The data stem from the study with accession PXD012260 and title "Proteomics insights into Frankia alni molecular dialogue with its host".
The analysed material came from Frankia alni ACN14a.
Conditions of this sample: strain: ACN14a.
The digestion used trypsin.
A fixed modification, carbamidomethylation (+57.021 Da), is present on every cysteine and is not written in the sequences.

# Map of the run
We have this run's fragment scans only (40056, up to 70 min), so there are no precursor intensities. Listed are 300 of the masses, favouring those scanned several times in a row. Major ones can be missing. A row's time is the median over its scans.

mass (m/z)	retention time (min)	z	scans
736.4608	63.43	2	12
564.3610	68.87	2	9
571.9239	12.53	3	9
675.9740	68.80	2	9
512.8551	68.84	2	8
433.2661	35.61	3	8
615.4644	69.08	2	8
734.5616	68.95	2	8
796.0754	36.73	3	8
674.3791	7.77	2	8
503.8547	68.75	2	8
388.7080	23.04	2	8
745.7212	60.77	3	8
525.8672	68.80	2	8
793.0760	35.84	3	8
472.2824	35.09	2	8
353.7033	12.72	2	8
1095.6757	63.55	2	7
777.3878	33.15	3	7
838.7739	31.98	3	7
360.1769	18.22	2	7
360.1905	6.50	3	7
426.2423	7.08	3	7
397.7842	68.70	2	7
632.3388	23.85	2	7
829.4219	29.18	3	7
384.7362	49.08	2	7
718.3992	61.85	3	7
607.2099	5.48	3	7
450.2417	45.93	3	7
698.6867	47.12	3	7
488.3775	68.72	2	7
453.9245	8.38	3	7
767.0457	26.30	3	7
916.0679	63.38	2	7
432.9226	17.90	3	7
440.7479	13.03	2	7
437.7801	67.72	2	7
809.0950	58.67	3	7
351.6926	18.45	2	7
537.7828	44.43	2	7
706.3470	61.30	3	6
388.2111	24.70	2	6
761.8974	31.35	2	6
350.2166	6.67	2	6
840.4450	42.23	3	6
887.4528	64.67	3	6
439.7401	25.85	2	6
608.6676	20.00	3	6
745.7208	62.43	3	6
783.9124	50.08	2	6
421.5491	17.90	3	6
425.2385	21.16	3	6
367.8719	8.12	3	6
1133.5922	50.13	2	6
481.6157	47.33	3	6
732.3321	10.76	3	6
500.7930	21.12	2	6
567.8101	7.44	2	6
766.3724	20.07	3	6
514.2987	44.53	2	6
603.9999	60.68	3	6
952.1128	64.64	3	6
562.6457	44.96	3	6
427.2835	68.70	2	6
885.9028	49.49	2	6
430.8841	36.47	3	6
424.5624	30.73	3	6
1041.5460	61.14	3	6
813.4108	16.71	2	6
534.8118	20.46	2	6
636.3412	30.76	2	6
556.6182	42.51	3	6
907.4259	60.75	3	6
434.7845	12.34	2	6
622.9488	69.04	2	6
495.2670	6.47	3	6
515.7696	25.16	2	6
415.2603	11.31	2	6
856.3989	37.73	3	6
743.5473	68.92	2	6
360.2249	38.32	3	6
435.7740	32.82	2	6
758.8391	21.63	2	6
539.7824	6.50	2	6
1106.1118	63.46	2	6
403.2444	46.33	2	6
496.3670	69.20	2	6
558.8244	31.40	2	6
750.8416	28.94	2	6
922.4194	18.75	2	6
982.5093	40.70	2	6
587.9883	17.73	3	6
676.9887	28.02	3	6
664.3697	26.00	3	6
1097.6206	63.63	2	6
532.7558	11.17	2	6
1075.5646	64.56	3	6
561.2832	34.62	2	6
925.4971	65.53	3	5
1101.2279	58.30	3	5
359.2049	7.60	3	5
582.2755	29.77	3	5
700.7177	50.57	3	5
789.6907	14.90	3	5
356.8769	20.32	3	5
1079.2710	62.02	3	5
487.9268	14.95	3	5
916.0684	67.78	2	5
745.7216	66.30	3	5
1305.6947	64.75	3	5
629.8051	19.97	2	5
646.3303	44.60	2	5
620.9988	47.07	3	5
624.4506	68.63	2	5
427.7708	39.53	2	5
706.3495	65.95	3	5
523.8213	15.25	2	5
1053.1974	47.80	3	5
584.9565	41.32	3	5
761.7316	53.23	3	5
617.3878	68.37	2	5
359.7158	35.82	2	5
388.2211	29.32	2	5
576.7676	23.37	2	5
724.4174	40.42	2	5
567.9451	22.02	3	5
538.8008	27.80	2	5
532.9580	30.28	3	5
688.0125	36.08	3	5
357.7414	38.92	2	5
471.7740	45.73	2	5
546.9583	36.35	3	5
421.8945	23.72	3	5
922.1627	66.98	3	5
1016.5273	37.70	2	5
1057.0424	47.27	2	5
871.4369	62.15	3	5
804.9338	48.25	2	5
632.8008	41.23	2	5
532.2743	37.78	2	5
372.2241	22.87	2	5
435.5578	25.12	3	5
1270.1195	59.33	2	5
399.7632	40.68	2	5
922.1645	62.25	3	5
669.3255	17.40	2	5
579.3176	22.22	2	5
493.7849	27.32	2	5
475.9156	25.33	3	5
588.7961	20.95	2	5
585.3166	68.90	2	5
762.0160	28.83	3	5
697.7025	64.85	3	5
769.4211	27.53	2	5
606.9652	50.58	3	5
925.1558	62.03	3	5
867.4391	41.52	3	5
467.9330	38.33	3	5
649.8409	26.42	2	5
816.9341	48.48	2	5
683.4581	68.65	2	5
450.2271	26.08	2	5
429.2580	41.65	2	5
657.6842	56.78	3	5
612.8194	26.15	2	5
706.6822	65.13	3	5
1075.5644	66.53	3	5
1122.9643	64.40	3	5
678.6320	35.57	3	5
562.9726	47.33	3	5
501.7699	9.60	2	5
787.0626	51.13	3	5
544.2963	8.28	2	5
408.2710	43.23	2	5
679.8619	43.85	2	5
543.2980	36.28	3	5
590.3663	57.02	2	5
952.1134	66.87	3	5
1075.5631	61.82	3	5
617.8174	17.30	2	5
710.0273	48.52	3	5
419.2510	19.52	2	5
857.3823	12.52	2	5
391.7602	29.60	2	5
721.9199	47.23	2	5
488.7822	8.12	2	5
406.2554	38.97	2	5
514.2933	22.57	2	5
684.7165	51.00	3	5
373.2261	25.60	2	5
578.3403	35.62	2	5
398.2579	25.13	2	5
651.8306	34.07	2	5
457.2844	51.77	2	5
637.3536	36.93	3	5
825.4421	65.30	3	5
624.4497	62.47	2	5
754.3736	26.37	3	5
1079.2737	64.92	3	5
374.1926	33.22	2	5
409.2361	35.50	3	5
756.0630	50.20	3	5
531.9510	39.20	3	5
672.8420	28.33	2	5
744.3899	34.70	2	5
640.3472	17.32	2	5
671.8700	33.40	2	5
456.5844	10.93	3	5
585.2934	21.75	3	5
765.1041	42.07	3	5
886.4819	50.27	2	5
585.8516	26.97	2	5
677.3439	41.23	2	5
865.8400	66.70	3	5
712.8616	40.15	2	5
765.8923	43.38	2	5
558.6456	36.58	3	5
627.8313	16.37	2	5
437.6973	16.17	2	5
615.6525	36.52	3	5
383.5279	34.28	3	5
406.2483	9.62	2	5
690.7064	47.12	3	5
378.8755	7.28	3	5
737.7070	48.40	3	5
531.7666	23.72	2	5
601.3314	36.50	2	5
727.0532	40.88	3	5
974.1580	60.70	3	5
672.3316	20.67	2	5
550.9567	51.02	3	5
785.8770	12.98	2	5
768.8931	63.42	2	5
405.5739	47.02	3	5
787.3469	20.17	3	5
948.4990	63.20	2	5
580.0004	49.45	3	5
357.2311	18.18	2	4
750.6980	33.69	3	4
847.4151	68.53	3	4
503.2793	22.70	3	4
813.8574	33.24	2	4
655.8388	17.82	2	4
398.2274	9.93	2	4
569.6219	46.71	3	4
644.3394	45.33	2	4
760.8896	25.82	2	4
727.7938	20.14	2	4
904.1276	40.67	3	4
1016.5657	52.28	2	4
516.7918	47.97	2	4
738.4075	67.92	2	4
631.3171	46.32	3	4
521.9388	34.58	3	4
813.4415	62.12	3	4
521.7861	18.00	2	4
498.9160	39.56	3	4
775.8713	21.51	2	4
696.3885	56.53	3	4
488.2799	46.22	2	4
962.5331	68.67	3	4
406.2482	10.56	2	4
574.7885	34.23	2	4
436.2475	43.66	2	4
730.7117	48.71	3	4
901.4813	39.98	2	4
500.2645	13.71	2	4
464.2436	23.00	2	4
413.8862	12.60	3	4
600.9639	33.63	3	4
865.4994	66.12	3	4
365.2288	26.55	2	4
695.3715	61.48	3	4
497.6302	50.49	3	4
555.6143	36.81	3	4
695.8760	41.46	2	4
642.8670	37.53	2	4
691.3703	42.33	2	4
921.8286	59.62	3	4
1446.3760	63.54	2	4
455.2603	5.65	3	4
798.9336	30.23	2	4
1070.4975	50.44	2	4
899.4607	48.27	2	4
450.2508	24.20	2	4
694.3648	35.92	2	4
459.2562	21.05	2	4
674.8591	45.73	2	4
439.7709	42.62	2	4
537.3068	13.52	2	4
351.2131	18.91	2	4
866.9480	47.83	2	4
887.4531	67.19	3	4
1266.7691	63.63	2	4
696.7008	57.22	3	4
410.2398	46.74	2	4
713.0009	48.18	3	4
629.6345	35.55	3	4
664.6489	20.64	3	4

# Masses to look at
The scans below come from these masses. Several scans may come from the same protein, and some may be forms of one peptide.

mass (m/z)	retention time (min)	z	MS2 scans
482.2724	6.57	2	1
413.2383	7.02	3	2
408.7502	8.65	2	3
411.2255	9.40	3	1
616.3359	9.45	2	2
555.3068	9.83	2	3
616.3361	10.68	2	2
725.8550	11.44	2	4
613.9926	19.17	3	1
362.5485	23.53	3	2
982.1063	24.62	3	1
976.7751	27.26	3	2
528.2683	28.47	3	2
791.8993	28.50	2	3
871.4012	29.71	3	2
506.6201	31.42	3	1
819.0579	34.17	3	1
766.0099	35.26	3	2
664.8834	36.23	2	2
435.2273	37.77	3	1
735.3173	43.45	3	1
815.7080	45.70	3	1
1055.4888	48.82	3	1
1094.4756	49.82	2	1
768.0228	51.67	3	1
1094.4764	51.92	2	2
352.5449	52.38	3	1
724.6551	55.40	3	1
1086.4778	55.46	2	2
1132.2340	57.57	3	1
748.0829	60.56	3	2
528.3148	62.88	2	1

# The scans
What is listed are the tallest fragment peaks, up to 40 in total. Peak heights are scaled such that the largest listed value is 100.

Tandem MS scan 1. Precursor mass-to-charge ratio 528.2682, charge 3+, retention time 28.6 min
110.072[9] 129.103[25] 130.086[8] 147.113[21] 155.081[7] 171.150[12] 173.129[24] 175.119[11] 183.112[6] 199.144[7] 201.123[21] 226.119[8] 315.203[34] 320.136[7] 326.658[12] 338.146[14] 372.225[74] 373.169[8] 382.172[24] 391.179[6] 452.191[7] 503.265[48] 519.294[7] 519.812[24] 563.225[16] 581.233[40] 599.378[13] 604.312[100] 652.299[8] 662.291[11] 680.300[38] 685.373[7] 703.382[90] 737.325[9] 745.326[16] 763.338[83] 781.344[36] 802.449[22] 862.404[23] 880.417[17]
Peak identities:
604.312  y6+
703.382  y7+
763.338  b8-H2O+
372.225  y4+
503.265  y5+
581.233  b6+
680.300  b7+
781.344  b8+
315.203  y3+
129.103  y1-H2O+
382.172  b8-H2O++
862.404  b9-H2O+
802.449  y8+
147.113  y1+
201.123  y2-NH3+
880.417  b9+
563.225  b6-H2O+
338.146  b3+
171.150  VV-CO internal
662.291  b7-H2O+
110.072  imm(H)
130.086  y1-NH3+
226.119  GPA internal
155.081  GP internal
452.191  b5+
685.373  y7-H2O+
199.144  VV internal
320.136  b3-H2O+
391.179  b8++
Match: EAHGGEVTVVTMGPAK
How sure: confident, 99%
Other contenders: -

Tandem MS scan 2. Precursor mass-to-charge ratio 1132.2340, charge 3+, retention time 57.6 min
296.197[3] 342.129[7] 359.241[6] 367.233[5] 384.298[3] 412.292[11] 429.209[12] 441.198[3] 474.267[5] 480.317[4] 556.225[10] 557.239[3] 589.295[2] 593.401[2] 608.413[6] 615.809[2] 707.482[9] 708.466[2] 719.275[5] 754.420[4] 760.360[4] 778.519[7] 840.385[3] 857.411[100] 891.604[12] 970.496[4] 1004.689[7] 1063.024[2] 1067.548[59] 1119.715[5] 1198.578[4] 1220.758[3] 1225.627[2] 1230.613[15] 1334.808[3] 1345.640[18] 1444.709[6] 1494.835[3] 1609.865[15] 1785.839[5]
Peak identities:
857.411  y8+
1067.548  y10+
1345.640  y12+
1230.613  y11+
1609.865  b15+
429.209  y8++
891.604  b9+
412.292  b4+
556.225  PDEVD internal
707.482  b7+
778.519  b8+
1004.689  b10+
342.129  PDE internal
1444.709  y13+
359.241  y3+
608.413  b6+
474.267  y4+
1785.839  y16+
367.233  GIPV internal
1119.715  b11+
760.360  y7+
480.317  PVVAI internal
970.496  y9+
441.198  PDEV internal
840.385  y8-NH3+
296.197  b6-NH3++
384.298  a4+
1334.808  b13+
1220.758  b12+
1494.835  b14+
615.809  y11++
593.401  PVVAIL internal
589.295  y5+
Match: KLGIPVVAILDTNCDPDEVDYPIPGNDDAIR
How sure: confident, 99%
Other contenders: -

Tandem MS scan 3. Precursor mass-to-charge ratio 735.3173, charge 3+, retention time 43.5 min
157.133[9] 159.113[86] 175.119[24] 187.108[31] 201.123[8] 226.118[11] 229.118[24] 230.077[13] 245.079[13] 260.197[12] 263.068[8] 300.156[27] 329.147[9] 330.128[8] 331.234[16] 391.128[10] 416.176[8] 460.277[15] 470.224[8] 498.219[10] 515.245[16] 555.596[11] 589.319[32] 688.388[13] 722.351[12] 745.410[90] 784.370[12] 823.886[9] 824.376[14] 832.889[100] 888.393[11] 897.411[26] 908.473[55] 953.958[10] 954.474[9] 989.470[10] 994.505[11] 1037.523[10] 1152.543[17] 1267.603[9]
Peak identities:
745.410  y7+
159.113  a2+
908.473  y8+
589.319  y5+
187.108  b2+
229.118  VE internal
1152.543  y10+
515.245  b5+
331.234  y3+
460.277  y4+
688.388  y6+
230.077  DN internal
245.079  DE internal
260.197  y2+
1037.523  y9+
498.219  b5-NH3+
391.128  M(+15.99)NE internal
329.147  VDN internal
263.068  M(+15.99)D internal
330.128  EEA internal
416.176  b4+
201.123  VE-CO internal
Match: SVDNVM(+15.99)NEM(+15.99)DEYGVEEALK
How sure: confident, 99%
Other contenders: -

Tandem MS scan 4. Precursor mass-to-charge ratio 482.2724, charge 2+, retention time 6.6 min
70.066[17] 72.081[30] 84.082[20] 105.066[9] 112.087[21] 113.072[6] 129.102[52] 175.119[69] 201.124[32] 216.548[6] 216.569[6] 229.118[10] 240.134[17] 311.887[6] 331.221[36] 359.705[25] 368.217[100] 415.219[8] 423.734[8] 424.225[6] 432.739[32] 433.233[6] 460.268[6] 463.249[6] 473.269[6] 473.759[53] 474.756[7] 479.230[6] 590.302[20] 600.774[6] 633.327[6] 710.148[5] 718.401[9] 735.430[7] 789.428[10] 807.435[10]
Peak identities:
368.217  y5++
175.119  y1+
473.759  precursor-NH3++
331.221  y2+
201.124  a2+
432.739  y6++
72.081  imm(V)
359.705  y5-NH3++
112.087  imm(R-NH3)
590.302  y4-NH3+
84.082  imm(K-NH3)
789.428  b6+
229.118  b2+
718.401  y5-NH3+
423.734  y6-H2O++
735.430  y5+
633.327  b5+
424.225  y6-NH3++
460.268  y3+
473.269  precursor-H2O++
Match: VEKFERR
How sure: confident, 98%
Other contenders: -

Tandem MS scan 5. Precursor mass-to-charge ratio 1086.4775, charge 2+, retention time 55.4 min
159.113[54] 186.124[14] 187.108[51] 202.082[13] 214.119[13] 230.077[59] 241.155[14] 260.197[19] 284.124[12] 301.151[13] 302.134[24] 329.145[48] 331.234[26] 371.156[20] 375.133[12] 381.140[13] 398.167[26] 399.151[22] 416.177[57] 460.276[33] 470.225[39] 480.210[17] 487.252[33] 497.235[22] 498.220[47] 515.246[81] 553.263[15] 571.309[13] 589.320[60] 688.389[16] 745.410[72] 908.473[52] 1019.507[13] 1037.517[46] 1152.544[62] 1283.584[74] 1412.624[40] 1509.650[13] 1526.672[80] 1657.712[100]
Compared with scan 3, the neutral mass is about 31.99 Da lighter. Recurring here: that scan's y3+, y4+, y5+, y6+, y7+, y8+, y9+ and y10+.
Peak identities:
1657.712  y14+
515.246  b5+
1526.672  y13+
1283.584  y11+
745.410  y7+
1152.544  y10+
589.320  y5+
230.077  DN internal
416.177  b4+
159.113  a2+
908.473  y8+
187.108  b2+
329.145  VDN internal
498.220  b5-NH3+
1037.517  y9+
1412.624  y12+
460.276  y4+
487.252  a5+
331.234  y3+
398.167  b4-H2O+
302.134  b3+
399.151  b4-NH3+
497.235  b5-H2O+
260.197  y2+
688.389  y6+
186.124  NV-CO internal
214.119  NV internal
1019.507  y9-H2O+
1509.650  y13-NH3+
202.082  DN-CO internal
571.309  y5-H2O+
375.133  MNE internal
284.124  b3-H2O+
Match: SVDNVMNEMDEYGVEEALK
How sure: confident, 99%
Other contenders: -

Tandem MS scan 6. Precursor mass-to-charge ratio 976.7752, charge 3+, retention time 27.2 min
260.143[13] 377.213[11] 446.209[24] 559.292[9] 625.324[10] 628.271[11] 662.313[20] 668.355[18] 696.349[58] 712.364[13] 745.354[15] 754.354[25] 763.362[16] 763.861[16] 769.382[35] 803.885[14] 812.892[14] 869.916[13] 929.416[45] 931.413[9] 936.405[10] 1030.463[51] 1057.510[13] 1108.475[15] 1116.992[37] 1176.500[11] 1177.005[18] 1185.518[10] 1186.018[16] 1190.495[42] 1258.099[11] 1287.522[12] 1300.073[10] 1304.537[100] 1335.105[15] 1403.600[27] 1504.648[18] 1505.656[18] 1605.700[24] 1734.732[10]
Peak identities:
1304.537  y11+
696.349  b6+
1030.463  y9+
929.416  y8+
1190.495  y10+
1116.992  y19++
769.382  y7+
1403.600  y12+
754.354  b13-H2O++
446.209  b4+
1605.700  y14+
662.313  b11++
1177.005  y20-NH3++
668.355  a6+
1505.656  y13+ M+1
1504.648  y13+
1186.018  y20++ M+1
763.861  b13++ M+1
763.362  b13++
1335.105  y23++
1108.475  y19-NH3++
812.892  b14++
803.885  b14-H2O++
260.143  b2+
869.916  b15++
712.364  y6+
1057.510  b9+
1287.522  y11-NH3+
1176.500  y20-H2O++
628.271  PTYHE internal
377.213  y3+
625.324  y5+
1185.518  y20++
1734.732  y15+
936.405  y16++
559.292  b5+
Match: MKADIHPTYHETTVNCTCGSTFTTR
How sure: confident, 99%
Other contenders: -

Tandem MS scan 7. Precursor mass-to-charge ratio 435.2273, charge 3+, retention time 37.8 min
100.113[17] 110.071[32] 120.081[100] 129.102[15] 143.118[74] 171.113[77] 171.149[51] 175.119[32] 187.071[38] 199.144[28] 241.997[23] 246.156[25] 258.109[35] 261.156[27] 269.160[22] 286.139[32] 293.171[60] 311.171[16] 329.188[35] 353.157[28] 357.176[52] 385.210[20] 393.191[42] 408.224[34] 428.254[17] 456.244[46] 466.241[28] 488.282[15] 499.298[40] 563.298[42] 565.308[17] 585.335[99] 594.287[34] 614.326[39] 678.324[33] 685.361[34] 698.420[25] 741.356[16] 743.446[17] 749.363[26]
Peak identities:
357.176  VADA internal
171.149  a2+
456.244  b5+
563.298  y5+
393.191  y3+
499.298  y5-CH4SO+
614.326  y6-CH4SO+
258.109  ADA internal
685.361  y7-CH4SO+
594.287  y12-NH3++
678.324  y6+
286.139  VAD internal
175.119  y1+
199.144  b2+
749.363  y7+
246.156  y2+
385.210  b4+
428.254  a5+
Match: VVADAVADGLM(+15.99)AR
How sure: confident, 99%
Other contenders: -
Looks chimeric with: SQHLVFGEFGGK [z=3] - y3+ 261.156, b3+ 353.157, y4+ 408.224, b4+ 466.241, b5+ 565.308, y7+ 741.356

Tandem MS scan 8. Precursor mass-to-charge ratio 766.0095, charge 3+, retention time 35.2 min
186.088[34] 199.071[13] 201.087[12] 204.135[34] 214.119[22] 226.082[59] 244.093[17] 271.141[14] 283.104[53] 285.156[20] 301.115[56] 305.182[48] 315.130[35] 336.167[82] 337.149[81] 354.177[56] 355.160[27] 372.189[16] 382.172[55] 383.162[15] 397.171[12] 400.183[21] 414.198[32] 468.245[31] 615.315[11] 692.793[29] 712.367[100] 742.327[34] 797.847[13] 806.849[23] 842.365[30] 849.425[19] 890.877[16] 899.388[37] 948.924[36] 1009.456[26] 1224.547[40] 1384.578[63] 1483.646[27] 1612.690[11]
Peak identities:
712.367  y6+
1384.578  y11+
226.082  b2-H2O+
301.115  b3+
382.172  b4-H2O+
283.104  b3-H2O+
305.182  y3+
1224.547  y10+
899.388  y15++
948.924  y16++
315.130  NAE internal
204.135  y2+
742.327  y12++
186.088  NA internal
414.198  VNAE internal
468.245  y4+
842.365  y14++
692.793  y11++
1483.646  y12+
1009.456  y8+
806.849  y13++
214.119  VN internal
400.183  b4+
285.156  VNA internal
849.425  y7+
244.093  b2+
372.189  a4+
890.877  y15-NH3++
271.141  NGV internal
797.847  y13-H2O++
201.087  AE internal
1612.690  y13+
615.315  y5+
Match: ENGVVNAEVCSQCHPFYTGK
How sure: confident, 99%
Other contenders: -

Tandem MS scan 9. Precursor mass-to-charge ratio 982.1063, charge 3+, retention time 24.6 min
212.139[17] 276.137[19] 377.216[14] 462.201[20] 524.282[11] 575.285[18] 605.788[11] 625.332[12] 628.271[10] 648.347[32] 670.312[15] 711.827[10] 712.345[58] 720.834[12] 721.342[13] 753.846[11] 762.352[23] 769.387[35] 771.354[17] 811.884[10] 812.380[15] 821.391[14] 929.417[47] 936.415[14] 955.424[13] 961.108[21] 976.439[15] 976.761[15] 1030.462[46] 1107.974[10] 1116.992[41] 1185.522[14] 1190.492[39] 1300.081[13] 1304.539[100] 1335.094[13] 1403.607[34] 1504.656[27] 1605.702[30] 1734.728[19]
Relative to scan 6, this peptide measures about 15.99 Da heavier. Recurring here: scan 6's y10+, y11+, y12+, y13+, y14+, y15+, y16++ and y20++. Shifted by that mass, divided by the ion's charge: scan 6's b2+ to 276.137, b4+ to 462.201, b5+ to 575.285, b6+ to 712.345, b11++ to 670.312.
Peak identities:
1304.539  y11+
712.345  b6+
929.417  y8+
1030.462  y9+
1116.992  b19++
1190.492  y10+
769.387  y7+
1403.607  y12+
648.347  b6-CH4SO+
1605.702  y14+
1504.656  y13+
762.352  b13-H2O++
462.201  b4+
276.137  b2+
1734.728  y15+
575.285  b5+
771.354  b13++
212.139  b2-CH4SO+
670.312  b11++
976.439  precursor-NH3+++
812.380  b14-NH3++
1185.522  y20++
377.216  y3+
936.415  y16++
721.342  b12++ M+1
1335.094  b23++
720.834  b12++
625.332  y5+
605.788  b10++
524.282  y4+
628.271  PTYHE internal
711.827  b12-H2O++
1107.974  b19-H2O++
811.884  b14-H2O++
Match: M(+15.99)KADIHPTYHETTVNCTCGSTFTTR
How sure: confident, 99%
Other contenders: -

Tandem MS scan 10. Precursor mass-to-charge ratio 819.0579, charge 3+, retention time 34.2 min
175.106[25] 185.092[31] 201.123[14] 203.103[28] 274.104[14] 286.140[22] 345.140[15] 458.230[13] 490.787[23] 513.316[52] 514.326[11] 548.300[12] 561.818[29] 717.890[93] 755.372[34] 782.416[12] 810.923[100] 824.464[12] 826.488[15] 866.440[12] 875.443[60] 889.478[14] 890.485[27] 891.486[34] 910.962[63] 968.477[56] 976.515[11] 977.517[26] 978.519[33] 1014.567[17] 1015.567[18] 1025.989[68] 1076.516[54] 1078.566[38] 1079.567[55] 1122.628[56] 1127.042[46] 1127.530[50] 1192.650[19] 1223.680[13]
Peak identities:
810.923  y15++
717.890  y13++
1025.989  y19++
910.962  y17++
875.443  y16++
968.477  y18++
1076.516  y20++
513.316  y5+
1127.042  y21++
1078.566  y10-NH3+
185.092  b2-H2O+
203.103  b2+
175.106  a2+
490.787  y9++
286.140  b3-H2O+
548.300  y10++
866.440  y16-H2O++
824.464  y8+
782.416  y14++
Match: TTTTDDAEGEPLEDRPVDVAPAR
How sure: confident, 99%
Other contenders: -

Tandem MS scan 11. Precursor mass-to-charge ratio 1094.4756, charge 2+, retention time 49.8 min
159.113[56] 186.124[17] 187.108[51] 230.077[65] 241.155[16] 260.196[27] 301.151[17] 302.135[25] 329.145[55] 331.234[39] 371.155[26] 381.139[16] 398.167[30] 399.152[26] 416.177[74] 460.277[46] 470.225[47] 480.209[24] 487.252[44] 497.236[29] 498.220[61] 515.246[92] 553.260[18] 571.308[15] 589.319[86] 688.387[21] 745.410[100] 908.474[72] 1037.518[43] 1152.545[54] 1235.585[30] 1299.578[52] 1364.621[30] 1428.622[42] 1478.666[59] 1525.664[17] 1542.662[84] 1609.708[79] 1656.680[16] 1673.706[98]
Against scan 3, this peptide measures about 15.99 Da lighter. Recurring here: scan 3's y3+, y4+, y5+, y6+, y7+, y8+, y9+ and y10+.
Peak identities:
745.410  y7+
1673.706  y14+
515.246  b5+
589.319  y5+
1542.662  y13+
1609.708  y14-CH4SO+
416.177  b4+
908.474  y8+
230.077  DN internal
498.220  b5-NH3+
1478.666  y13-CH4SO+
159.113  a2+
329.145  VDN internal
1152.545  y10+
1299.578  y11+
187.108  b2+
460.277  y4+
487.252  a5+
1037.518  y9+
1428.622  y12+
331.234  y3+
398.167  b4-H2O+
1364.621  y12-CH4SO+
1235.585  y11-CH4SO+
497.236  b5-H2O+
260.196  y2+
399.152  b4-NH3+
302.135  b3+
688.387  y6+
1656.680  y14-NH3+
571.308  y5-H2O+
Match: SVDNVMNEM(+15.99)DEYGVEEALK
How sure: confident, 99%
Other contenders: -

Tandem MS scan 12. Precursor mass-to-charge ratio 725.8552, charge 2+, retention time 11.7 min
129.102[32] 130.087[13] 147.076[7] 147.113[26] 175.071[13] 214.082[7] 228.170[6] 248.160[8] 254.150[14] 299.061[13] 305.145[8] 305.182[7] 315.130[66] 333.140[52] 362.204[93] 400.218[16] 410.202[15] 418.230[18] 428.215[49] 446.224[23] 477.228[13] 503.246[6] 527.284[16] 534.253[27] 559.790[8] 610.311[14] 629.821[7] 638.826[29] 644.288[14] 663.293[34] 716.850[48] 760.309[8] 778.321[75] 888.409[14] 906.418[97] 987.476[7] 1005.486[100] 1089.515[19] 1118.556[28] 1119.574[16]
Peak identities:
1005.486  y10+
906.418  y9+
362.204  y4+
778.321  y8+
315.130  b4-H2O+
333.140  b4+
428.215  b5-H2O+
716.850  precursor-H2O++
663.293  y7+
129.102  y1-H2O+
638.826  y13++
534.253  y6+
147.113  y1+
446.224  b5+
1089.515  b11+
418.230  a5+
527.284  b6-H2O+
888.409  y9-H2O+
644.288  b14-NH3++
610.311  y12++
175.071  b2+
130.087  y1-NH3+
477.228  y5+
559.790  y11++
760.309  y8-H2O+
248.160  y2+
305.145  a4+
629.821  y13-H2O++
214.082  b3-H2O+
147.076  a2+
305.182  y3+
987.476  y10-H2O+
228.170  VK internal
503.246  y10++
Match: SSGTIVKDEGDGGTK
How sure: confident, 99%
Other contenders: -

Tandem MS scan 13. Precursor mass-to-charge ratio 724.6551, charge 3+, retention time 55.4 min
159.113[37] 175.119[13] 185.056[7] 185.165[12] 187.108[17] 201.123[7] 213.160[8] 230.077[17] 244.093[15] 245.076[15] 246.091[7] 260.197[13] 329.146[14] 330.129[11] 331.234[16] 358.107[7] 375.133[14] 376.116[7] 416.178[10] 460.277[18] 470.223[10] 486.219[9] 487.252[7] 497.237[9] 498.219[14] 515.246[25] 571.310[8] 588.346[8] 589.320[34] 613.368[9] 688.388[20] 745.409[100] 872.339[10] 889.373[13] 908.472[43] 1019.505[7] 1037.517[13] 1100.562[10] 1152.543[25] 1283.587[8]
Same neutral mass as scan 5, in a different charge state and at about the same time. The peaks in common include that scan's y4+, y5+, y6+, y7+, y8+, y9+, y10+ and y11+.
Peak identities:
745.409  y7+
908.472  y8+
159.113  a2+
589.320  y5+
1152.543  y10+
515.246  b5+
688.388  y6+
460.277  y4+
187.108  b2+
230.077  DN internal
331.234  y3+
245.076  DE internal
244.093  NE internal
498.219  b5-NH3+
375.133  MNE internal
329.146  VDN internal
889.373  b8+
1037.517  y9+
260.197  y2+
330.129  EEA internal
416.178  b4+
872.339  b8-NH3+
497.237  b5-H2O+
571.310  y5-H2O+
1283.587  y11+
246.091  MN internal
1019.505  y9-H2O+
487.252  a5+
358.107  EMD-H2O internal
376.116  EMD internal
Match: SVDNVMNEMDEYGVEEALK
How sure: confident, 99%
Other contenders: -

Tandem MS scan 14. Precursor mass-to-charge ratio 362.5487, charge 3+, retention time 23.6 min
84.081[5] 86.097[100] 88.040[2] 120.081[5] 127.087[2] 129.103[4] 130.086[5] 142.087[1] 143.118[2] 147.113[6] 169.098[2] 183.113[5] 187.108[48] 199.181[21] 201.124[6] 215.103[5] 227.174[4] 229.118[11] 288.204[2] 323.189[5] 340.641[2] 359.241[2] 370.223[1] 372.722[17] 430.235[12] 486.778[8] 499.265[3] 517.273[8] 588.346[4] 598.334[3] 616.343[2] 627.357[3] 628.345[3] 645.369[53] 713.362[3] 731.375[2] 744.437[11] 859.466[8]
Peak identities:
86.097  imm(L/I)
645.369  y6+
187.108  DV-CO internal
199.181  a2+
372.722  y7++
430.235  y8++
229.118  LD internal
744.437  y7+
486.778  y9++
859.466  y8+
201.124  LD-CO internal
147.113  y1+
130.086  y1-NH3+
323.189  y6++
84.081  imm(K-NH3)
215.103  DV internal
588.346  y5+
129.103  y1-H2O+
227.174  b2+
628.345  y6-NH3+
627.357  y6-H2O+
88.040  imm(D)
370.223  VGGR internal
Match: ILDVGGRVEK
How sure: confident, 99%
Other contenders: -

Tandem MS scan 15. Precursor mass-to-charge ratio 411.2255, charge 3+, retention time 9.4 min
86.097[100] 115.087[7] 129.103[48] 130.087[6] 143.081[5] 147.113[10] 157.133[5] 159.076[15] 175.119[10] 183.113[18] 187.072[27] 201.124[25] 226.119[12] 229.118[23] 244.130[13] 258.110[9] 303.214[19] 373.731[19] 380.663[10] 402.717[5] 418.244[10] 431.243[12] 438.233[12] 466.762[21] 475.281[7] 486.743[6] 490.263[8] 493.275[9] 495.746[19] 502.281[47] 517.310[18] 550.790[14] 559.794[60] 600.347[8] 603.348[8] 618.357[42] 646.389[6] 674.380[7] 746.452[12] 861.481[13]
Peak identities:
86.097  imm(L/I)
559.794  y10++
129.103  y1-H2O+
502.281  y9++
618.357  y5+
187.072  DA internal
201.124  a2+
229.118  b2+
466.762  y8++
373.731  y6++
303.214  y2+
517.310  y4+
159.076  DA-CO internal
550.790  y10-H2O++
244.130  DK internal
861.481  y7+
431.243  y7++
746.452  y6+
147.113  y1+
418.244  y3+
258.110  DAA internal
493.275  y9-H2O++
600.347  y5-H2O+
115.087  AA-CO internal
130.087  y1-NH3+
143.081  AA internal
Match: LDAADKTVDRK
How sure: confident, 99%
Other contenders: -

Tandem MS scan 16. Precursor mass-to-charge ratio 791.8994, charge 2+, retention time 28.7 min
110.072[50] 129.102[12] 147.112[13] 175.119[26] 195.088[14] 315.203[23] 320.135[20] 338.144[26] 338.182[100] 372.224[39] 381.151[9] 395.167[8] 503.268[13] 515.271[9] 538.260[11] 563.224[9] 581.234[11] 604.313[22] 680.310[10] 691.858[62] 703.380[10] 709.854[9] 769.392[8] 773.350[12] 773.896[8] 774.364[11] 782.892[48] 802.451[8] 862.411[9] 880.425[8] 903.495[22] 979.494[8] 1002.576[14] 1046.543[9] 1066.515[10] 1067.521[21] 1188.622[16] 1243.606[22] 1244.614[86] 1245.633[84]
The same neutral mass as scan 1, in a different charge state and at about the same time. The peaks in common include scan 1's b9+, y1+, y3+, y4+, y5+, y6+, y7+ and y8+.
Peak identities:
1245.633  y13+
691.858  y14++
110.072  imm(H)
782.892  precursor-H2O++
372.224  y4+
338.144  b3+
315.203  y3+
604.313  y6+
903.495  y9+
320.135  b3-H2O+
1188.622  y12+
1002.576  y10+
195.088  HG internal
503.268  y5+
147.112  y1+
129.102  y1-H2O+
581.234  b6+
680.310  b7+
703.380  y7+
381.151  HGGE internal
563.224  b6-H2O+
862.411  b9-H2O+
709.854  b15-H2O++
979.494  b10+
395.167  b4+
802.451  y8+
880.425  b9+
Match: EAHGGEVTVVTMGPAK
How sure: confident, 99%
Other contenders: -

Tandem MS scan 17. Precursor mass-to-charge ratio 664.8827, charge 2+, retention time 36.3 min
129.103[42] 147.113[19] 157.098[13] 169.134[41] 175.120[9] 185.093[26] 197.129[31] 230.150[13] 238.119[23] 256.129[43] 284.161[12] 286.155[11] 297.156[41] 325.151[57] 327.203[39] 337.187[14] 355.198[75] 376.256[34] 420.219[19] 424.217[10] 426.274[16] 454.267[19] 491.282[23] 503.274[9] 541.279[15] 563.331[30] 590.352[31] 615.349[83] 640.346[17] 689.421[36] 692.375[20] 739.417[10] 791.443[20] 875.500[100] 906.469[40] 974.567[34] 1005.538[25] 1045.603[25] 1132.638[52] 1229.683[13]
Peak identities:
875.500  y7+
615.349  y11++
355.198  b4+
1132.638  y10+
256.129  PSA internal
129.103  y1-H2O+
169.134  a2+
327.203  a4+
689.421  y6+
376.256  y3+
974.567  y8+
197.129  b2+
590.352  y5+
185.093  PS internal
1045.603  y9+
491.282  y4+
238.119  PSA-H2O internal
147.113  y1+
454.267  b5+
640.346  b6+
426.274  a5+
541.279  PSAVW internal
337.187  b4-H2O+
230.150  TK internal
1229.683  y11+
157.098  PS-CO internal
284.161  b3+
286.155  VW internal
739.417  b7+
Match: VPSAVWVVDTKK
How sure: confident, 99%
Other contenders: -

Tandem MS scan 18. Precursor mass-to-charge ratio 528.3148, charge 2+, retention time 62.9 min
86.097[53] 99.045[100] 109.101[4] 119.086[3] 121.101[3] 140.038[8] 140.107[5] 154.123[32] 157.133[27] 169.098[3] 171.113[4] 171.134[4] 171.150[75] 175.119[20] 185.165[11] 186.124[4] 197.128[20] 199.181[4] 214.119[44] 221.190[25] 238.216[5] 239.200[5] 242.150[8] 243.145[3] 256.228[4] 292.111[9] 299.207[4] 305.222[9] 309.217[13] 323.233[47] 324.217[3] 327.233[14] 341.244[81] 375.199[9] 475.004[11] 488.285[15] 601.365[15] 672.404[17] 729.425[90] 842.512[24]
Peak identities:
729.425  y7+
86.097  imm(L/I)
214.119  b3+
842.512  y8+
175.119  y1+
672.404  y6+
601.365  y5+
488.285  y4+
375.199  y3+
242.150  IGA internal
186.124  a3+
Match: GGVIGALLAER
How sure: confident, 99%
Other contenders: -

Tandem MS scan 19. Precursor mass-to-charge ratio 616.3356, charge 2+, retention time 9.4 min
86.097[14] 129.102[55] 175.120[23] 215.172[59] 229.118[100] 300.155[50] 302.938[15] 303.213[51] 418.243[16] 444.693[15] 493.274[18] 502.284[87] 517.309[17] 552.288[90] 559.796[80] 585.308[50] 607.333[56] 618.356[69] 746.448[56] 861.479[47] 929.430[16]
Same neutral mass as scan 15, at another charge and at about the same time. Recurring here: scan 15's y2+, y3+, y4+, y5+, y6+, y7+, y9++ and y10++.
Peak identities:
229.118  b2+
502.284  y9++
559.796  y10++
618.356  y5+
746.448  y6+
607.333  precursor-H2O++
129.102  y1-H2O+
303.213  y2+
300.155  b3+
861.479  y7+
493.274  y9-H2O++
517.309  y4+
418.243  y3+
86.097  imm(L/I)
Match: LDAADKTVDRK
How sure: confident, 99%
Other contenders: -

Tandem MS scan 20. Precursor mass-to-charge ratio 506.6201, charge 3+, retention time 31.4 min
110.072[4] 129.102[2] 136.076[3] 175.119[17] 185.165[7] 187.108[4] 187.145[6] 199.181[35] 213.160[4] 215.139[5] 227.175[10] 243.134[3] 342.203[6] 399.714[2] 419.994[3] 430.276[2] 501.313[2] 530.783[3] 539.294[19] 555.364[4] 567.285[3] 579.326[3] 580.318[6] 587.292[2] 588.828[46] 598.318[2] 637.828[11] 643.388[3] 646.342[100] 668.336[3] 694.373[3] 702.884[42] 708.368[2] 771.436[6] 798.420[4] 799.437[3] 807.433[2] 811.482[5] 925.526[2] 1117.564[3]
Relative to scan 14, the neutral mass is about 432.21 Da heavier. Shared peaks include scan 14's b2+. Shifted by that mass, divided by the ion's charge: scan 14's y1+ to 579.326 (y4+ here), y6++ to 539.294 (y9++ here), y7++ to 588.828 (y10++ here), y8++ to 646.342 (y11++ here), y9++ to 702.884 (y12++ here).
Peak identities:
646.342  y11++
588.828  y10++
702.884  y12++
199.181  a2+
539.294  y9++
175.119  y1+
637.828  y11-NH3++
227.175  b2+
342.203  b3+
580.318  y10-NH3++
694.373  y12-NH3++
579.326  y4+
530.783  y9-NH3++
807.433  y6+
708.368  y5+
Match: ILDVGGRVEKFER
How sure: confident, 99%
Other contenders: -

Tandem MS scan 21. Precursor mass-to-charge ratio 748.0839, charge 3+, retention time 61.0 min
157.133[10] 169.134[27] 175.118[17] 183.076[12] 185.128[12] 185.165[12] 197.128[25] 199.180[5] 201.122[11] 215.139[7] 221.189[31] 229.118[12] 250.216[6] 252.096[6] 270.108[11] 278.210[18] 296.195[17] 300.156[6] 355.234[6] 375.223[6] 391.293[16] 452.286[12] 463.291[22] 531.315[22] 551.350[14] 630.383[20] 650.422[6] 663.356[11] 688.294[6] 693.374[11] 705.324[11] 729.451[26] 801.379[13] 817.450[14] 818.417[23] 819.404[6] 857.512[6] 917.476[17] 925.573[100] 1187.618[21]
Peak identities:
925.573  y9+
169.134  PV-CO internal
729.451  y7+
197.128  PV internal
463.291  y9++
531.315  y5+
630.383  y6+
296.195  PVV internal
917.476  b9+
801.379  b8-NH3+
452.286  PVVVG internal
185.128  b2+
229.118  VE internal
705.324  b7+
201.122  SL internal
157.133  a2+
375.223  y3+
355.234  VVVG internal
300.156  b3+
688.294  b7-NH3+
Match: LADNGYALVEASLPVVVGVVEK
How sure: probable, 90%
Other contenders: -

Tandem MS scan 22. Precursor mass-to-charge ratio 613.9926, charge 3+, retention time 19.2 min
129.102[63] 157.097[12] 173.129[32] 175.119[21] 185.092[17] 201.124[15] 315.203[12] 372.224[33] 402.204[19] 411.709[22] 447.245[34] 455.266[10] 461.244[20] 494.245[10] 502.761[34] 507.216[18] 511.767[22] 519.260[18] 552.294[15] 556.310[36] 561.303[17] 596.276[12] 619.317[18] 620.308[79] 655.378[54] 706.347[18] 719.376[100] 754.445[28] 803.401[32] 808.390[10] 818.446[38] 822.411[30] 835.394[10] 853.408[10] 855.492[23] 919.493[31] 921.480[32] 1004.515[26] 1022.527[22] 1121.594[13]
Peak identities:
719.376  y7+
620.308  y6+
129.102  y1-H2O+
655.378  y7-CH4SO+
818.446  y8+
556.310  y6-CH4SO+
502.761  b10-H2O++
372.224  y4+
921.480  b9+
803.401  b16-NH3++
919.493  y9+
822.411  b8+
754.445  y8-CH4SO+
1004.515  b10-H2O+
855.492  y9-CH4SO+
511.767  b10++
1022.527  b10+
411.709  b8++
461.244  b9++
519.260  y5+
619.317  b6-NH3+
561.303  b11++
552.294  b11-H2O++
201.124  y2-NH3+
1121.594  b11+
315.203  y3+
Match: IKEAHGGEVTVVTM(+15.99)GPAK
How sure: probable, 90%
Other contenders: -

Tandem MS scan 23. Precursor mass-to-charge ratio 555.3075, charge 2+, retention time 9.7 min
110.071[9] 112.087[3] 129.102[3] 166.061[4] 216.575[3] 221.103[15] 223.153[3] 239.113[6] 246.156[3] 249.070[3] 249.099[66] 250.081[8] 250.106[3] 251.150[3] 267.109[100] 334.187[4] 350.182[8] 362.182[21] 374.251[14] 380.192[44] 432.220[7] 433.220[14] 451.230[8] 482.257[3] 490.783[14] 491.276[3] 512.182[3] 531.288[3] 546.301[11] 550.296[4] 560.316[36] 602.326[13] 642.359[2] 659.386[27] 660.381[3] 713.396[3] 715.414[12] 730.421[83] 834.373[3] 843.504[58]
Peak identities:
267.109  b2+
730.421  y7+
249.099  b2-H2O+
843.504  y8+
380.192  b3+
560.316  y5+
659.386  y6+
362.182  b3-H2O+
374.251  y3+
490.783  y9++
433.220  b4-H2O+
546.301  precursor-H2O++
110.071  imm(H)
451.230  b4+
239.113  a2+
550.296  b5+
129.102  y1-H2O+
251.150  HI internal
713.396  y7-NH3+
482.257  b9++
112.087  imm(R-NH3)
642.359  y6-NH3+
Match: EHIAVGEARK
How sure: confident, 99%
Other contenders: -

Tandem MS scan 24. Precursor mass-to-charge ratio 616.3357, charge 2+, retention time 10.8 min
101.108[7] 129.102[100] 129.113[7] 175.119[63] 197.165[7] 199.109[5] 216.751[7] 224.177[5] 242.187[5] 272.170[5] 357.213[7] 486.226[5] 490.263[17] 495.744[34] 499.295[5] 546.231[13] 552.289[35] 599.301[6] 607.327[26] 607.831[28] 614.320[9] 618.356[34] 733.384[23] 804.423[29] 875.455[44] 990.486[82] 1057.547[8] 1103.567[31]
Peak identities:
990.486  y9+
175.119  y1+
875.455  y8+
552.289  y10++
618.356  y5+
495.744  y9++
1103.567  y10+
804.423  y7+
607.831  precursor-NH3++
607.327  precursor-H2O++
733.384  y6+
490.263  y4+
614.320  b6+
1057.547  b10+
101.108  a1+
357.213  b3+
129.113  imm(R)
499.295  b5+
224.177  b2-H2O+
242.187  b2+
Match: KLDAADKTVDR
How sure: confident, 99%
Other contenders: -

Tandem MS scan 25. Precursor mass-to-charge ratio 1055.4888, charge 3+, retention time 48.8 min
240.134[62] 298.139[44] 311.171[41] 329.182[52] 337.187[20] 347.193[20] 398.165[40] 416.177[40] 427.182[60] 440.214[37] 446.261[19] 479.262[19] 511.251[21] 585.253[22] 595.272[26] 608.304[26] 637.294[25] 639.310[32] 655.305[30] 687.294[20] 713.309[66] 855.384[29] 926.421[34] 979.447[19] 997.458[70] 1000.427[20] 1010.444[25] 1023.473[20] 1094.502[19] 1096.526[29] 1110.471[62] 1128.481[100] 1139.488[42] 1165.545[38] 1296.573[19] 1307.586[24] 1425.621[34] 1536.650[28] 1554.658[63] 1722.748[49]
Peak identities:
1128.481  b12+
1554.658  b16+
240.134  APA internal
1110.471  b12-H2O+
427.182  PAEE internal
329.182  y4-H2O+
1722.748  b18+
298.139  PAE internal
311.171  APAA internal
398.165  b5-H2O+
416.177  b5+
440.214  PAAAE internal
1425.621  b15+
655.305  b8+
1536.650  b16-H2O+
595.272  PAEEPA internal
637.294  b8-H2O+
585.253  PAASEE internal
511.251  PAAAEA internal
337.187  PAPA internal
347.193  y4+
1000.427  b11+
479.262  PAPAAA internal
1296.573  b14+
446.261  y5+
Match: GEGTAPAASEEQPAEEPAPAAAEAQTDAAVGTAV
How sure: probable, 90%
Other contenders: -

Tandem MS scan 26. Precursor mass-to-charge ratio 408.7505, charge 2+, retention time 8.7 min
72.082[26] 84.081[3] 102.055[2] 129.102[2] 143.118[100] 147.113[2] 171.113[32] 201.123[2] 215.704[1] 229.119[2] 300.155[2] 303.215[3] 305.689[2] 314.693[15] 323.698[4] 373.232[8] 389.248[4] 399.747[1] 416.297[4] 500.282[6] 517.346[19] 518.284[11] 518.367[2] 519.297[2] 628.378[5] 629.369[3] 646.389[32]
Peak identities:
143.118  a2+
646.389  y5+
171.113  b2+
72.082  imm(V)
517.346  y4+
314.693  y5-H2O++
373.232  y6++
500.282  ETIR internal
628.378  y5-H2O+
323.698  y5++
416.297  y3+
303.215  y2+
84.081  imm(K-NH3)
102.055  imm(E)
201.123  VE-CO internal
147.113  y1+
229.119  VE internal
300.155  b3+
129.102  y1-H2O+
399.747  precursor-H2O++
Match: AVETIRK
How sure: confident, 99%
Other contenders: -

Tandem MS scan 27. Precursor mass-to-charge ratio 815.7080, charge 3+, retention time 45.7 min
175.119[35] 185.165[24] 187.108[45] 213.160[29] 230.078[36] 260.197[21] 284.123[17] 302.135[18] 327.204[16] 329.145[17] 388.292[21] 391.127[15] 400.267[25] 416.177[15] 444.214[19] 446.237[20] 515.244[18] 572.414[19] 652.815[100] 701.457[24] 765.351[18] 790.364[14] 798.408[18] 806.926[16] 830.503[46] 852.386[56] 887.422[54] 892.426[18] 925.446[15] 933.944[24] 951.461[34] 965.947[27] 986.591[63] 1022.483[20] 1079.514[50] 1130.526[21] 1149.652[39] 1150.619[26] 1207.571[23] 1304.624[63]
Compared with scan 3, this peptide measures about 241.17 Da heavier. Shared peaks include that scan's b2+, b4+, b5+ and y2+. Shifted by that mass: scan 3's y3+ to 572.414 (y5+ here), y4+ to 701.457 (y6+ here), y5+ to 830.503 (y7+ here), y7+ to 986.591 (y9+ here), y8+ to 1149.652 (y10+ here).
Peak identities:
986.591  y9+
830.503  y7+
187.108  b2+
1149.652  y10+
965.947  y16++
933.944  y16-CH4SO++
701.457  y6+
388.292  y3+
260.197  y2+
572.414  y5+
302.135  b3+
515.244  b5+
892.426  y15++
329.145  VDN internal
284.123  b3-H2O+
391.127  M(+15.99)NE internal
416.177  b4+
Match: SVDNVM(+15.99)NEM(+15.99)DEYGVEEALKIK
How sure: confident, 99%
Other contenders: -

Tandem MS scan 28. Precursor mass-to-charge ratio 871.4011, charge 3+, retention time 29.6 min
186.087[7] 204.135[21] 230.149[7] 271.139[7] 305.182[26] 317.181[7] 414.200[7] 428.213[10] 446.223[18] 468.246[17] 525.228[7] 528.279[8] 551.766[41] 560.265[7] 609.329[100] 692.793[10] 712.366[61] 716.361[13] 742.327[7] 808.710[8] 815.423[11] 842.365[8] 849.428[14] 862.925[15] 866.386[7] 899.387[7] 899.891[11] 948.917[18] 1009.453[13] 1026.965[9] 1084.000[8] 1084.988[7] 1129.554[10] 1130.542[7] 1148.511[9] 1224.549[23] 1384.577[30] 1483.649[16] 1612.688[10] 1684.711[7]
Compared with scan 8, the neutral mass is about 316.17 Da heavier. Recurring here: that scan's y11+, y11++, y12+, y12++, y13+, y14++, y15++ and y16++. Shifted by that mass: that scan's b2+ to 560.265 (b5+ here), b4+ to 716.361 (b7+ here).
Peak identities:
712.366  y6+
1384.577  y11+
305.182  y3+
1224.549  y10+
204.135  y2+
446.223  b4+
948.917  y16++
468.246  y4+
1483.649  y12+
849.428  y7+
1009.453  y8+
716.361  b7+
815.423  b8+
899.891  y15++ M+1
692.793  y11++
1129.554  b11+
428.213  b4-H2O+
1612.688  y13+
1148.511  y20++
1026.965  y18++
842.365  y14++
1084.000  y19++
808.710  y21+++
414.200  VNAE internal
271.139  NGV internal
560.265  b5+
899.387  y15++
186.087  NA internal
230.149  TK internal
317.181  b3+
742.327  y12++
Match: STKENGVVNAEVCSQCHPFYTGK
How sure: confident, 99%
Other contenders: -

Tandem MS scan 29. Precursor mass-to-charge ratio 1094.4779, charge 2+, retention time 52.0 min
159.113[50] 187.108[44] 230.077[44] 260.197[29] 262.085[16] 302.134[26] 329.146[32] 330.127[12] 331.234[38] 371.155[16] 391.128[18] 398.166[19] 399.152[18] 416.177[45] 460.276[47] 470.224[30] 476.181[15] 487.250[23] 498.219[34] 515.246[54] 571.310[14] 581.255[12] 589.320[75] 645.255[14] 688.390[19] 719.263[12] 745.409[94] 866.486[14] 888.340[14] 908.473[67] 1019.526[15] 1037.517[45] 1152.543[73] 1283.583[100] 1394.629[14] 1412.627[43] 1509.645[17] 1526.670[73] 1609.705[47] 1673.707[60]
Same precursor as scan 11, but 2 min later. A modification may sit on another residue here, which would move the fragments between the two sites. Shared peaks include that scan's y4+, y5+, y6+, y7+, y8+, y9+, y10+ and y14+.
Peak identities:
1283.583  y11+
745.409  y7+
589.320  y5+
1526.670  y13+
1152.543  y10+
908.473  y8+
1673.707  y14+
515.246  b5+
159.113  a2+
460.276  y4+
1609.705  y14-CH4SO+
1037.517  y9+
416.177  b4+
230.077  DN internal
187.108  b2+
1412.627  y12+
331.234  y3+
498.219  b5-NH3+
329.146  VDN internal
260.197  y2+
302.134  b3+
487.250  a5+
688.390  y6+
398.166  b4-H2O+
391.128  M(+15.99)NE internal
399.152  b4-NH3+
1509.645  y13-NH3+
262.085  M(+15.99)N internal
476.181  DNVM(+15.99) internal
888.340  b8-NH3+
571.310  y5-H2O+
645.255  b6-NH3+
330.127  EEA internal
Match: SVDNVM(+15.99)NEMDEYGVEEALK
How sure: confident, 99%
Other contenders: -

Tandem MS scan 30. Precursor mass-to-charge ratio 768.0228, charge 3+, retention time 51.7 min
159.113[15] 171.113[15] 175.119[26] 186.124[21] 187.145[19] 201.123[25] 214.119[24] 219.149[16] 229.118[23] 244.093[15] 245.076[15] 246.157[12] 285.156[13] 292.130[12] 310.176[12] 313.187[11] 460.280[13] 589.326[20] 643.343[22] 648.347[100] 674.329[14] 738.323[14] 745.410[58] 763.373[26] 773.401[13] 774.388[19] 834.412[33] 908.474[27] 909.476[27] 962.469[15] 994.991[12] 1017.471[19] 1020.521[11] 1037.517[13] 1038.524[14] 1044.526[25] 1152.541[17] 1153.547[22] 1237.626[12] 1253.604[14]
Peak identities:
745.410  y7+
909.476  y8+ M+1
908.474  y8+
1153.547  y10+ M+1
643.343  b6+
589.326  y5+
774.388  b7+
1017.471  b9+
1152.541  y10+
1038.524  y9+ M+1
460.280  y4+
1037.517  y9+
Match: KSVDNVMNEMDEYGVEEALK via the M+2 peak
How sure: probable, 90%
Other contenders: -

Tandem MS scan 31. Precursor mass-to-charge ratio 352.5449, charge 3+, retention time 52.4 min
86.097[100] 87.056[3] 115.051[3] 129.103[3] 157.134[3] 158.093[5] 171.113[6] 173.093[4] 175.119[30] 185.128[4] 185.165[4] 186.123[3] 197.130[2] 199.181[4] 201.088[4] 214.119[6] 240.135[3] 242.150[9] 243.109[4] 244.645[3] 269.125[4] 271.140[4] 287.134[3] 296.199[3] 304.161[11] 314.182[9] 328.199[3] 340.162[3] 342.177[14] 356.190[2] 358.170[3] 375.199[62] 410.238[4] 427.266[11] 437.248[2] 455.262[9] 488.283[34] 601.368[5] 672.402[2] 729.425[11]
Same neutral mass as scan 18, at another charge, but 10 min earlier. Shared peaks include scan 18's b3+, y1+, y3+, y4+, y5+, y6+ and y7+.
Peak identities:
86.097  imm(L/I)
375.199  y3+
488.283  y4+
175.119  y1+
427.266  a6+
304.161  y2+
729.425  y7+
455.262  b6+
242.150  IGA internal
171.113  IG internal
214.119  b3+
601.368  y5+
158.093  y1-NH3+
185.128  AL internal
201.088  AE internal
173.093  AE-CO internal
287.134  y2-NH3+
115.051  b2+
87.056  a2+
358.170  y3-NH3+
157.134  AL-CO internal
186.123  a3+
244.645  y4++
437.248  b6-H2O+
672.402  y6+
Match: GGVIGALLAER
How sure: confident, 99%
Other contenders: -

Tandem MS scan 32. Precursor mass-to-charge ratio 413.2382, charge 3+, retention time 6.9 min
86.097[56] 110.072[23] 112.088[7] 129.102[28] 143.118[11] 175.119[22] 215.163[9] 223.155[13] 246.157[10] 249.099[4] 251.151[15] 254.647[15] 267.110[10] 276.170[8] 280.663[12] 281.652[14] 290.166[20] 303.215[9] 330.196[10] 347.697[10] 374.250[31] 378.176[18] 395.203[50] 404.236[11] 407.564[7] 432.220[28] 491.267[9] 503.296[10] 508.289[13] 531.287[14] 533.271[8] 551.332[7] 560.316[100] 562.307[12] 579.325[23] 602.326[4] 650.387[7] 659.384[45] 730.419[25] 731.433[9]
Against scan 23, this peptide measures about 128.09 Da heavier. Shared peaks include that scan's y3+, y5+, y6+ and y7+. Moved by the same mass: that scan's b2+ to 395.203 (b3+ here), b3+ to 508.289 (b4+ here), b4+ to 579.325 (b5+ here).
Peak identities:
560.316  y5+
86.097  imm(L/I)
395.203  b3+
659.384  y6+
374.250  y3+
129.102  y1-H2O+
730.419  y7+
579.325  b5+
110.072  imm(H)
290.166  b5++
378.176  b3-NH3+
251.151  HI internal
254.647  b4++
281.652  b5-NH3++
508.289  b4+
223.155  HI-CO internal
280.663  y5++
503.296  y4+
267.110  EH internal
330.196  y6++
303.215  y2+
491.267  b4-NH3+
407.564  precursor-NH3+++
112.088  imm(R-NH3)
551.332  a5+
249.099  EH-H2O internal
Match: KEHIAVGEARK
How sure: confident, 99%
Other contenders: -

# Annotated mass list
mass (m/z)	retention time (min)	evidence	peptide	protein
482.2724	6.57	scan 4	VEKFERR	rpmE
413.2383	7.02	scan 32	KEHIAVGEARK	rpsB
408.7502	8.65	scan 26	AVETIRK	fixA
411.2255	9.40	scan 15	LDAADKTVDRK	fixA
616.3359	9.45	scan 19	LDAADKTVDRK	fixA
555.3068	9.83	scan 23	EHIAVGEARK	rpsB
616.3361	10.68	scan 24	KLDAADKTVDR	fixA
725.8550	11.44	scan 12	SSGTIVKDEGDGGTK	fixA
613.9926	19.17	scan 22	IKEAHGGEVTVVTM(+15.99)GPAK	fixA
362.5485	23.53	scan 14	ILDVGGRVEK	rpmE
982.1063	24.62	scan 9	M(+15.99)KADIHPTYHETTVNCTCGSTFTTR	rpmE
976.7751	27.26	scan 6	MKADIHPTYHETTVNCTCGSTFTTR	rpmE
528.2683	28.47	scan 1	EAHGGEVTVVTMGPAK	fixA
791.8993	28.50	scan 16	EAHGGEVTVVTMGPAK	fixA
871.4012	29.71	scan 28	STKENGVVNAEVCSQCHPFYTGK	rpmE
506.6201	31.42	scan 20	ILDVGGRVEKFER	rpmE
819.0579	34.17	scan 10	TTTTDDAEGEPLEDRPVDVAPAR	rluA
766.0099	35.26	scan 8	ENGVVNAEVCSQCHPFYTGK	rpmE
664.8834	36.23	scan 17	VPSAVWVVDTKK	rpsB
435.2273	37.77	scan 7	VVADAVADGLM(+15.99)AR	rpsB
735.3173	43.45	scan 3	SVDNVM(+15.99)NEM(+15.99)DEYGVEEALK	fixA
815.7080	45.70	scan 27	SVDNVM(+15.99)NEM(+15.99)DEYGVEEALKIK	fixA
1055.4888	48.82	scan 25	GEGTAPAASEEQPAEEPAPAAAEAQTDAAVGTAV	rpsB
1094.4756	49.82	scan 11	SVDNVMNEM(+15.99)DEYGVEEALK	fixA
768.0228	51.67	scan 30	KSVDNVMNEMDEYGVEEALK via the M+2 peak	fixA
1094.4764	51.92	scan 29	SVDNVM(+15.99)NEMDEYGVEEALK	fixA
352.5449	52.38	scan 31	GGVIGALLAER	fixA
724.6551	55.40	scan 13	SVDNVMNEMDEYGVEEALK	fixA
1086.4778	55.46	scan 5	SVDNVMNEMDEYGVEEALK	fixA
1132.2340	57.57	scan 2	KLGIPVVAILDTNCDPDEVDYPIPGNDDAIR	rpsB
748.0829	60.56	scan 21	LADNGYALVEASLPVVVGVVEK	fixA
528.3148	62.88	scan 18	GGVIGALLAER	fixA

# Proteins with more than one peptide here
- Scans 1, 3, 5, 11, 12, 13, 15, 16, 18, 19, 21, 22, 24, 26, 27, 29, 30 and 31: 11 peptides of Electron transfer flavoprotein subunit beta (fixA, Q0RDG6). These scans cover residues 18-73, 125-135, 161-182 and 236-250 of its 261 residues.
- Scans 2, 7, 17, 23, 25 and 32: 6 peptides of Small ribosomal subunit protein uS2 (rpsB, Q0RDQ4). These scans cover residues 157-208, 216-228 and 258-291 of its 291 residues.
- Scans 4, 6, 8, 9, 14, 20 and 28: 6 peptides of Large ribosomal subunit protein bL31 (rpmE, Q0RD99). These scans cover residues 1-48 and 51-64 of its 78 residues.